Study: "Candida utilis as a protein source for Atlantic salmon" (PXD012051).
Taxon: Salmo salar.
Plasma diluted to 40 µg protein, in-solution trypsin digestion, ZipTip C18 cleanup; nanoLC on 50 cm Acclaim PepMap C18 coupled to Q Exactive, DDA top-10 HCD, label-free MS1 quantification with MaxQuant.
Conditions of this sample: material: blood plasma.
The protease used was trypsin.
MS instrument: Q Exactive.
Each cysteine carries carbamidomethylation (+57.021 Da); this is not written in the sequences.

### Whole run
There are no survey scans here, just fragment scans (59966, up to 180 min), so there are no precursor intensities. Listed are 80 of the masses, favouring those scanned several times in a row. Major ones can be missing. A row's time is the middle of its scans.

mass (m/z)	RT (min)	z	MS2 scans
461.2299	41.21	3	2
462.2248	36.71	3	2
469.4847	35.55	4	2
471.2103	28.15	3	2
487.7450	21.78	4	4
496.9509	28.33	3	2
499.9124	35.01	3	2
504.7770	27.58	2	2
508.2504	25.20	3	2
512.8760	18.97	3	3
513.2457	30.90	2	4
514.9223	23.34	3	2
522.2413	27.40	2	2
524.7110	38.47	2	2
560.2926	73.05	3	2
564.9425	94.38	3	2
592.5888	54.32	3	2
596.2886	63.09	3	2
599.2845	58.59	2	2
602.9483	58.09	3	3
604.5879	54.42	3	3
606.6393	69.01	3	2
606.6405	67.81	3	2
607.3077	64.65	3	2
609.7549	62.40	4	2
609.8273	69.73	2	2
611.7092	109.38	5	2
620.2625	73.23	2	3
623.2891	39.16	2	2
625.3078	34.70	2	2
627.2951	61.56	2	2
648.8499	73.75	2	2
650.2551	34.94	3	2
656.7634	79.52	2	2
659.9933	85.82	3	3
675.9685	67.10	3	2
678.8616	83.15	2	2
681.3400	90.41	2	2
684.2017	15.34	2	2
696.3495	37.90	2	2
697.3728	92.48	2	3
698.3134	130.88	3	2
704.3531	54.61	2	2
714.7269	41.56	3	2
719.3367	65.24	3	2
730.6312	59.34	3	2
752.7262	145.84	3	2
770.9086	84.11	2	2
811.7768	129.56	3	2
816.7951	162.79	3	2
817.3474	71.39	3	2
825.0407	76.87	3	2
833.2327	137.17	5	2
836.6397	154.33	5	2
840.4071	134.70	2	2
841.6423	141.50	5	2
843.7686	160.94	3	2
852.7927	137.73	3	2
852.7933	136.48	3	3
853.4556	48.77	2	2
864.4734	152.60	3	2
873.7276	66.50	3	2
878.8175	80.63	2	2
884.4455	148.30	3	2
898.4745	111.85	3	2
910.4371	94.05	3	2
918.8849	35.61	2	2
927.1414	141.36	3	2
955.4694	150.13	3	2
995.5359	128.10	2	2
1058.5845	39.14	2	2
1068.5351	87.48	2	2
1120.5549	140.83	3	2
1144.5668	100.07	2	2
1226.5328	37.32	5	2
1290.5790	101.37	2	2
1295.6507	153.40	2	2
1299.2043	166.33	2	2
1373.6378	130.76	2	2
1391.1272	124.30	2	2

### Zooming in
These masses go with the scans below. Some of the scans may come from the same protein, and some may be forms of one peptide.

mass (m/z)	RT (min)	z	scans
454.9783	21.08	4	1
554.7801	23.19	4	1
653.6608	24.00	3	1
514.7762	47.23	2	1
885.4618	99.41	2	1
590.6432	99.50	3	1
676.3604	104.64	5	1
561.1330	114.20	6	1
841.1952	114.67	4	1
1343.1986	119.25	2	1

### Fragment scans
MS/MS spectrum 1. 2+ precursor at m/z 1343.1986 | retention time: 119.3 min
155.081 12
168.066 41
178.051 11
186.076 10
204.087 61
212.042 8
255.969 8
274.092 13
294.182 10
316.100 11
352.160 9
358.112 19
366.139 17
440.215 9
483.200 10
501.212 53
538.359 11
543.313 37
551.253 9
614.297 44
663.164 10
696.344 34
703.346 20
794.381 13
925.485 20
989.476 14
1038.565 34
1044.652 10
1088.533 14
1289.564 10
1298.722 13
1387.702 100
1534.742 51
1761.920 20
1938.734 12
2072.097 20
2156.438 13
Peptide candidates: {"IPGMSQPTILLFPTTVSAQCPAEVK": "90%"}
Source protein: Fetuin B (fetub, A0A1S3KK24)
Marked peaks: {"PG internal": 155.081, "PGMSQ internal": 501.212, "PTILL internal": 538.359, "y5": 543.313, "b6": 614.297, "y6": 703.346, "b8-H2O": 794.381, "b9": 925.485, "y9": 989.476, "b10": 1038.565, "y10": 1088.533, "b12": 1298.722, "y13": 1387.702, "y14": 1534.742, "y19": 2072.097}

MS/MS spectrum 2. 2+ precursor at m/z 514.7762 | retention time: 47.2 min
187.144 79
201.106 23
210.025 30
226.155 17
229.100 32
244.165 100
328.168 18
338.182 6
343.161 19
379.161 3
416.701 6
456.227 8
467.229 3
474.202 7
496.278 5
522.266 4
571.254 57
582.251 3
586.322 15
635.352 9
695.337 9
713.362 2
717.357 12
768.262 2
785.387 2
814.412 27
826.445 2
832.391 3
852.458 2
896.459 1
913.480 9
Peptide candidates: {"TLPMVQDPK": "98%"}
Source protein: Fetuin B (fetub, A0A1S3KK24)
Marked peaks: {"a2": 187.144, "PM-CO internal": 201.106, "y2-H2O": 226.155, "PM internal": 229.100, "y2": 244.165, "PMV internal": 328.168, "VQD internal": 343.161, "PMVQ internal": 456.227, "MVQD internal": 474.202, "PMVQD internal": 571.254, "y5": 586.322, "y6": 717.357, "b7": 785.387, "y7": 814.412}

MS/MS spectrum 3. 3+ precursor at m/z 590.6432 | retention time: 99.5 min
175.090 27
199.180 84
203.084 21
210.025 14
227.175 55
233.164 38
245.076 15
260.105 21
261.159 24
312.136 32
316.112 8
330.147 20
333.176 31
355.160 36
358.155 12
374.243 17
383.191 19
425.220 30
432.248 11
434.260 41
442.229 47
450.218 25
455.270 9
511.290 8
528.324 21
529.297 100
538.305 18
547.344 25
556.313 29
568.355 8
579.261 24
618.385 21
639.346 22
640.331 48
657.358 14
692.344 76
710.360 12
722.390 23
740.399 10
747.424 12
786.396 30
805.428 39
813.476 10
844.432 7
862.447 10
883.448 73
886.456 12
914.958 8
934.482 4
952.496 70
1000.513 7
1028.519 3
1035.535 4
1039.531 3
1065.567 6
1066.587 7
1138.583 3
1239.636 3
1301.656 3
Peptide candidates: {"LPMTLPSFPEQPVGEK": "99%"}
Source protein: Fetuin B (fetub, A0A1S3KK24)
Marked peaks: {"PMT-H2O internal": 312.136, "PMT internal": 330.147, "y3": 333.176, "PEQ internal": 355.160, "PVGE internal": 383.191, "b4-H2O": 425.220, "y4": 432.248, "y8(2+)": 442.229, "y5-H2O": 511.290, "a5": 528.324, "y5": 529.297, "b5-H2O": 538.305, "b5": 556.313, "y6-H2O": 639.346, "y6-NH3": 640.331, "y6": 657.358, "b7-H2O": 722.390, "b7": 740.399, "y7": 786.396, "y8": 883.448}

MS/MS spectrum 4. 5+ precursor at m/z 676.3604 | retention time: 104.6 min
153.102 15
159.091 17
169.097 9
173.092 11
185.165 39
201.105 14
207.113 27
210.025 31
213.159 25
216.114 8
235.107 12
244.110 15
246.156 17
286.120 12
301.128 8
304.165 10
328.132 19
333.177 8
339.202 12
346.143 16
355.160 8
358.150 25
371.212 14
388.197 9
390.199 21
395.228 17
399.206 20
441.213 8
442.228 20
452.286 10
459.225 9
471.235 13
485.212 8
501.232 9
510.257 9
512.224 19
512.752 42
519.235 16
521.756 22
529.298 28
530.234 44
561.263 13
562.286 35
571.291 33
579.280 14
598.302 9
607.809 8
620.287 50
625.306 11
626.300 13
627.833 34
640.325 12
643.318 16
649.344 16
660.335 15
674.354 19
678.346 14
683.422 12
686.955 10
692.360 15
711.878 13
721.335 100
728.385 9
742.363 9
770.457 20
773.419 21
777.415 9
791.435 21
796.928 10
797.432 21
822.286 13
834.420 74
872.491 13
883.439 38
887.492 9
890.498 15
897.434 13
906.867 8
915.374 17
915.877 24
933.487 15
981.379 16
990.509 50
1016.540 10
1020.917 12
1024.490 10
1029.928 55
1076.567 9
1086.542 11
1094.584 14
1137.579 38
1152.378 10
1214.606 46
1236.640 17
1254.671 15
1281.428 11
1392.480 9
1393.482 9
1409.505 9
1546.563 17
Against scan 3, the neutral mass is about 1607.86 Da heavier. Recurring here: that scan's y3, y5 and y8(2+).
Peptide candidates: {"SHHPPQGTVTVLPALGLPM(ox)TLPSFPEQPVGEK": "90%"}
Source protein: Fetuin B (fetub, A0A1S3KK24)
Marked peaks: {"PM(ox)T-H2O internal": 328.132, "y3": 333.177, "PALG internal": 339.202, "PM(ox)T internal": 346.143, "PEQ internal": 355.160, "y8(2+)": 442.228, "PALGL internal": 452.286, "LPM(ox)T internal": 459.225, "b9(2+)": 471.235, "b10-H2O(2+)": 512.752, "b10(2+)": 521.756, "y5": 529.298, "b11-H2O(2+)": 562.286, "b11(2+)": 571.291, "y11(2+)": 607.809, "b12(2+)": 627.833, "y6-NH3": 640.325, "b14(2+)": 711.878, "b16(2+)": 796.928, "b10-H2O": 1024.490, "y11": 1214.606, "b12-H2O": 1236.640}
Likely interfering peptide: IVTGTGYVVFGVITTENEK/3 at m/z 676.36, with b2 213.159, y3 390.199, y5 620.287, b7 692.360, y6 721.335, b8 791.435, y7 834.420, b9 890.498, y8 933.487, y9 990.509, b11 1094.584, y10 1137.579

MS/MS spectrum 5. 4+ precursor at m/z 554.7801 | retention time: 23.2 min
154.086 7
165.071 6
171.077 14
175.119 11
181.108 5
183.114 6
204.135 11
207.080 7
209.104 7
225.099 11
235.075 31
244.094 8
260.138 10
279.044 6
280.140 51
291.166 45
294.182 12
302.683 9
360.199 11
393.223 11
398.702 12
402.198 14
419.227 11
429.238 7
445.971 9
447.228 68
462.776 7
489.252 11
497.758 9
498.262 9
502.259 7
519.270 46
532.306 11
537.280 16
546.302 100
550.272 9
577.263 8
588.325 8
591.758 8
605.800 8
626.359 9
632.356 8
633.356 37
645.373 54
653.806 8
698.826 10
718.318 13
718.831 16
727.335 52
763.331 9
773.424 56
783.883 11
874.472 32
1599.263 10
Peptide candidates: {"EKAAHLLGGETDHSHTLQSGK": "99%"}
Source protein: Fetuin B (fetub, A0A1S3KK24)
Marked peaks: {"y2": 204.135, "GGE internal": 244.094, "b5-H2O(2+)": 260.138, "AAH internal": 280.140, "y3": 291.166, "AAHL internal": 393.223, "y4-NH3": 402.198, "y4": 419.227, "y9-NH3(2+)": 489.252, "y9(2+)": 497.758, "y9(2+) isotope": 498.262, "b5-H2O": 519.270, "y5": 532.306, "b5": 537.280, "precursor-H2O(4+)": 550.272, "y11(2+)": 605.800, "b6-H2O": 632.356, "y6": 633.356, "y13(2+)": 698.826, "y14-H2O(2+)": 718.318, "y14-NH3(2+)": 718.831, "y14(2+)": 727.335, "y15(2+)": 783.883}

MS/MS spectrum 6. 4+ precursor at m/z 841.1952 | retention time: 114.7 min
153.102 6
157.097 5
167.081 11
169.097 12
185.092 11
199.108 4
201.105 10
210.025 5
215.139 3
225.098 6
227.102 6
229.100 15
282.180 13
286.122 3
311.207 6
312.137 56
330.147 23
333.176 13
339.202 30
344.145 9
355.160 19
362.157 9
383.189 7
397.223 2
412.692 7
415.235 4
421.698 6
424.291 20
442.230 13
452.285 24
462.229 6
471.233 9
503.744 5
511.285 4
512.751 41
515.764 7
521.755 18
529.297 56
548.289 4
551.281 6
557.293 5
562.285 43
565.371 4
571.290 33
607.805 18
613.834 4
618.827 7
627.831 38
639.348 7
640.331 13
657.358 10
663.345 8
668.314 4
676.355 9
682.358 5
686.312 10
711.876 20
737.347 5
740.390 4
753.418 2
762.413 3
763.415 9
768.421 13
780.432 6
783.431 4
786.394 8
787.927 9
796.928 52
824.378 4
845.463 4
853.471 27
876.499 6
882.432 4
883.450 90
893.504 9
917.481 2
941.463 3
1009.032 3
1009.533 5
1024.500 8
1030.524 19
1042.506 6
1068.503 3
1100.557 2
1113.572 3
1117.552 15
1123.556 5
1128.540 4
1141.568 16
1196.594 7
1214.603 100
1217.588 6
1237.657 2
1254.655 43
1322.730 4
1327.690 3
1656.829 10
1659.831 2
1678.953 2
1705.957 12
Compared with scan 4, this peptide measures about 16.01 Da lighter. Shared peaks include that scan's b12(2+), b14(2+), b16(2+), y3, y5, y8(2+), y11 and y11(2+).
Peptide candidates: {"SHHPPQGTVTVLPALGLPMTLPSFPEQPVGEK": "99%"}
Source protein: Fetuin B (fetub, A0A1S3KK24)
Marked peaks: {"VG internal": 157.097, "PS-H2O internal": 167.081, "PA internal": 169.097, "PS internal": 185.092, "PE-CO internal": 199.108, "PM-CO internal": 201.105, "TL internal": 215.139, "b2": 225.098, "PE internal": 227.102, "PM internal": 229.100, "LPA internal": 282.180, "PMT-H2O internal": 312.137, "PMT internal": 330.147, "y3": 333.176, "PALG internal": 339.202, "b3-H2O": 344.145, "PEQ internal": 355.160, "b3": 362.157, "PVGE internal": 383.189, "b8-H2O(2+)": 412.692, "b8(2+)": 421.698, "y8(2+)": 442.230, "PALGL internal": 452.285, "b9-H2O(2+)": 462.229, "b9(2+)": 471.233, "y5-H2O": 511.285, "b10-H2O(2+)": 512.751, "y9(2+)": 515.764, "b10(2+)": 521.755, "y5": 529.297, "PEQPV internal": 551.281, "b11-H2O(2+)": 562.285, "b11(2+)": 571.290, "y11(2+)": 607.805, "b12-H2O(2+)": 618.827, "b12(2+)": 627.831, "y6-H2O": 639.348, "y6-NH3": 640.331, "y6": 657.358, "b13(2+)": 676.355, "PSFPEQ internal": 686.312, "b14(2+)": 711.876, "b15(2+)": 768.421, "y7": 786.394, "b16-H2O(2+)": 787.927, "b16(2+)": 796.928, "b8-H2O": 824.378, "b17(2+)": 853.471, "y8": 883.450, "b9": 941.463, "b20-H2O(2+)": 1009.032, "b20-NH3(2+)": 1009.533, "b10-H2O": 1024.500, "y9": 1030.524, "b10": 1042.506, "a11": 1113.572, "y10": 1117.552, "b11-H2O": 1123.556, "b11": 1141.568, "y11-H2O": 1196.594, "y11": 1214.603, "b12": 1254.655, "y12": 1327.690, "y15": 1656.829}

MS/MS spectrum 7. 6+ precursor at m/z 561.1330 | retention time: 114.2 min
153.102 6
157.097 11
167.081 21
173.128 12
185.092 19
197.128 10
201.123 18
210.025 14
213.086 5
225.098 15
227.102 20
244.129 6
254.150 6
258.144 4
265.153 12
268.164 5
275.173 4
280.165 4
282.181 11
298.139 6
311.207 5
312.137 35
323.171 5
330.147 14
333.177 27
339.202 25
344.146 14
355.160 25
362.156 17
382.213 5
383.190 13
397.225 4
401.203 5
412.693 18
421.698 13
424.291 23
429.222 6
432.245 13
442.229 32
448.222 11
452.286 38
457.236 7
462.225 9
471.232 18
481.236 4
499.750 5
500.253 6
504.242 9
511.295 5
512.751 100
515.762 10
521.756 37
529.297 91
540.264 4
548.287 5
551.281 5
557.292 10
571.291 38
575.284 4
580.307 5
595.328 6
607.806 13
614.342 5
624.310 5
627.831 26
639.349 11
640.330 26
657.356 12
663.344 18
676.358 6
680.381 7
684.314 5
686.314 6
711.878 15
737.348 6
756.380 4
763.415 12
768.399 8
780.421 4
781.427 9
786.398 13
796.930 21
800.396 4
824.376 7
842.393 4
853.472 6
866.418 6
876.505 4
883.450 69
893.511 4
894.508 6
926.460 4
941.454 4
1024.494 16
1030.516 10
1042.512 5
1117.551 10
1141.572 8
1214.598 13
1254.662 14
The same neutral mass as scan 6, in a different charge state and at about the same time. The peaks in common include scan 6's y7, y8, y8(2+), y9, y9(2+), y10, y11 and y11(2+).
Peptide candidates: {"SHHPPQGTVTVLPALGLPMTLPSFPEQPVGEK": "99%"}
Source protein: Fetuin B (fetub, A0A1S3KK24)
Marked peaks: {"VG internal": 157.097, "PS-H2O internal": 167.081, "TV-CO internal": 173.128, "PS internal": 185.092, "PV internal": 197.128, "TV internal": 201.123, "b2": 225.098, "PE internal": 227.102, "PVG internal": 254.150, "y2-H2O": 258.144, "y5(2+)": 265.153, "GLP internal": 268.164, "LPA internal": 282.181, "PMT-H2O internal": 312.137, "PPQ internal": 323.171, "PMT internal": 330.147, "y3": 333.177, "PALG internal": 339.202, "b3-H2O": 344.146, "PEQ internal": 355.160, "b3": 362.156, "PVGE internal": 383.190, "b8-H2O(2+)": 412.693, "b8(2+)": 421.698, "y4": 432.245, "y8(2+)": 442.229, "PALGL internal": 452.286, "b9-H2O(2+)": 462.225, "b9(2+)": 471.232, "PPQGT internal": 481.236, "b10-H2O(2+)": 512.751, "y9(2+)": 515.762, "b10(2+)": 521.756, "y5": 529.297, "PEQPV internal": 551.281, "b11(2+)": 571.291, "PPQGTV internal": 580.307, "y11(2+)": 607.806, "b12(2+)": 627.831, "y6-H2O": 639.349, "y6-NH3": 640.330, "y6": 657.356, "b13(2+)": 676.358, "b6": 684.314, "PSFPEQ internal": 686.314, "b14(2+)": 711.878, "y7": 786.398, "b16(2+)": 796.930, "b8-H2O": 824.376, "b8": 842.393, "b17(2+)": 853.472, "y8-NH3": 866.418, "y8": 883.450, "b9": 941.454, "b10-H2O": 1024.494, "y9": 1030.516, "b10": 1042.512, "y10": 1117.551, "b11": 1141.572, "y11": 1214.598, "b12": 1254.662}

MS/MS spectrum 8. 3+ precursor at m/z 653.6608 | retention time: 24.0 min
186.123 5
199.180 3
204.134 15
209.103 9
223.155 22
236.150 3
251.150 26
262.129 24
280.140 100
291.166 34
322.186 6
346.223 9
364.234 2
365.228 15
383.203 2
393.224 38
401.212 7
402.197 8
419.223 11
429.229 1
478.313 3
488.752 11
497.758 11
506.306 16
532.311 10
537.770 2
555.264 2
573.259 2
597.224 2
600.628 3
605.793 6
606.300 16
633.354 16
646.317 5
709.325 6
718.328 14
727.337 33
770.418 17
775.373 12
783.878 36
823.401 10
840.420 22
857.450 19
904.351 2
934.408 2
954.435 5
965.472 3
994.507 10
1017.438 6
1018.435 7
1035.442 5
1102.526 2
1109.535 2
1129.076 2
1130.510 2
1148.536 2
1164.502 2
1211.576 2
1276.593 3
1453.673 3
Compared with scan 5, this peptide measures about 257.13 Da lighter. Shared peaks include scan 5's y3, y4, y5, y6, y9(2+), y11(2+), y14(2+) and y15(2+).
Peptide candidates: {"AAHLLGGETDHSHTLQSGK": "99%"}
Source protein: Fetuin B (fetub, A0A1S3KK24)
Marked peaks: {"y2-H2O": 186.123, "y2": 204.134, "AH internal": 209.103, "HL-CO internal": 223.155, "HL internal": 251.150, "b3-H2O": 262.129, "b3": 280.140, "y3": 291.166, "AHL internal": 322.186, "HLL internal": 364.234, "a4": 365.228, "b4": 393.224, "y4-H2O": 401.212, "y4-NH3": 402.197, "y4": 419.223, "y8(2+)": 429.229, "a5": 478.313, "y9-H2O(2+)": 488.752, "y9(2+)": 497.758, "b5": 506.306, "y5": 532.311, "y10(2+)": 555.264, "y11(2+)": 605.793, "y17(3+)": 606.300, "y6": 633.354, "y14-H2O(2+)": 718.328, "y14(2+)": 727.337, "y7": 770.418, "y15-NH3(2+)": 775.373, "y15(2+)": 783.878, "y16(2+)": 840.420, "y8": 857.450, "b10": 965.472, "y9": 994.507, "b11": 1102.526, "y10": 1109.535, "y14": 1453.673}

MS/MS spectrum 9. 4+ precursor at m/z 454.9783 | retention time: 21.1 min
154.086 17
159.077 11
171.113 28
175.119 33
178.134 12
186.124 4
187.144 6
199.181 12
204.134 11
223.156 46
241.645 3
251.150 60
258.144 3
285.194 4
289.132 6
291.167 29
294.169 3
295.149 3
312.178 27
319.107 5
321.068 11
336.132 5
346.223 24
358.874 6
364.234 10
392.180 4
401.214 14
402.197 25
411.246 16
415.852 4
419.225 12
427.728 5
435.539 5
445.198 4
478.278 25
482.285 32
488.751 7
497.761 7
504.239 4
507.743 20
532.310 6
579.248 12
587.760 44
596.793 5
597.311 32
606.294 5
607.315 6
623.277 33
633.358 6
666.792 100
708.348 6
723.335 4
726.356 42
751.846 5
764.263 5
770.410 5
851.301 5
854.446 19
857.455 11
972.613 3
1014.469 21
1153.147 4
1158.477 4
Compared with scan 8, the neutral mass is about 142.08 Da lighter. The peaks in common include that scan's y2, y3, y4, y5, y6, y7, y8 and y9(2+). Moved by the same mass: that scan's b4 to 251.150 (b2 here), b5 to 364.234 (b3 here).
Peptide candidates: {"HLLGGETDHSHTLQSGK": "99%"}
Source protein: Fetuin B (fetub, A0A1S3KK24)
Marked peaks: {"y2-H2O": 186.124, "y2": 204.134, "a2": 223.156, "b2": 251.150, "y5-NH3(2+)": 258.144, "y3": 291.167, "b3-H2O": 346.223, "b3": 364.234, "y4-H2O": 401.214, "y4-NH3": 402.197, "y4": 419.225, "b5": 478.278, "y9-H2O(2+)": 488.751, "y9(2+)": 497.761, "y5": 532.310, "y11-H2O(2+)": 596.793, "b6": 607.315, "y6": 633.358, "y7": 770.410, "y8": 857.455}

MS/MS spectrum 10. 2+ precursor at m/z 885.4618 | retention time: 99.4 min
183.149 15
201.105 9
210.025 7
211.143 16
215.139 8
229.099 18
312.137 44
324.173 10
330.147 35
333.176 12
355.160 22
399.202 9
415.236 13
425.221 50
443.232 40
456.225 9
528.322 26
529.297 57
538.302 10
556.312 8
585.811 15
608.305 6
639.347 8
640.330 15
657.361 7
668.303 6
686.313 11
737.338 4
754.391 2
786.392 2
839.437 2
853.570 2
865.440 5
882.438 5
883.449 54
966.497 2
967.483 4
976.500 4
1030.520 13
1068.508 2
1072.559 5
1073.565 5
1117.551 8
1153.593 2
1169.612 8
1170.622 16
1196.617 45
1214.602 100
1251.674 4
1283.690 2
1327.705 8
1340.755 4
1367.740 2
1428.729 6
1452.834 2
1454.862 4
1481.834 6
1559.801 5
The same neutral mass as scan 3, at another charge and at about the same time. The peaks in common include scan 3's b5, y3, y5, y6, y7 and y8.
Peptide candidates: {"LPMTLPSFPEQPVGEK": "99%"}
Source protein: Fetuin B (fetub, A0A1S3KK24)
Marked peaks: {"a2": 183.149, "PM-CO internal": 201.105, "b2": 211.143, "TL internal": 215.139, "PM internal": 229.099, "PMT-H2O internal": 312.137, "b3-H2O": 324.173, "PMT internal": 330.147, "y3": 333.176, "PEQ internal": 355.160, "a4": 415.236, "b4-H2O": 425.221, "b4": 443.232, "a5": 528.322, "y5": 529.297, "b5-H2O": 538.302, "b5": 556.312, "PEQPVG internal": 608.305, "y6-H2O": 639.347, "y6-NH3": 640.330, "y6": 657.361, "PSFPEQ internal": 686.313, "y7": 786.392, "y8-H2O": 865.440, "y8": 883.449, "y9": 1030.520, "y10": 1117.551, "y11": 1214.602, "y13": 1428.729}

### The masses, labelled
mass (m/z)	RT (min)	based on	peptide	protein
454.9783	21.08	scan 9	HLLGGETDHSHTLQSGK	fetub
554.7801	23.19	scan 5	EKAAHLLGGETDHSHTLQSGK	fetub
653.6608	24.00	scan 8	AAHLLGGETDHSHTLQSGK	fetub
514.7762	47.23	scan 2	TLPMVQDPK	fetub
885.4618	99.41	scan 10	LPMTLPSFPEQPVGEK	fetub
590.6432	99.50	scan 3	LPMTLPSFPEQPVGEK	fetub
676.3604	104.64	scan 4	SHHPPQGTVTVLPALGLPM(ox)TLPSFPEQPVGEK	fetub
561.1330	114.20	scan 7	SHHPPQGTVTVLPALGLPMTLPSFPEQPVGEK	fetub
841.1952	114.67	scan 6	SHHPPQGTVTVLPALGLPMTLPSFPEQPVGEK	fetub
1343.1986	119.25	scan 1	IPGMSQPTILLFPTTVSAQCPAEVK	fetub

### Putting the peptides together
- Scans 1, 2, 3, 4, 5, 6, 7, 8, 9 and 10: 7 peptides of Fetuin B (fetub, A0A1S3KK24). These scans cover residues 263-283, 428-459 and 462-495 of its 515 residues.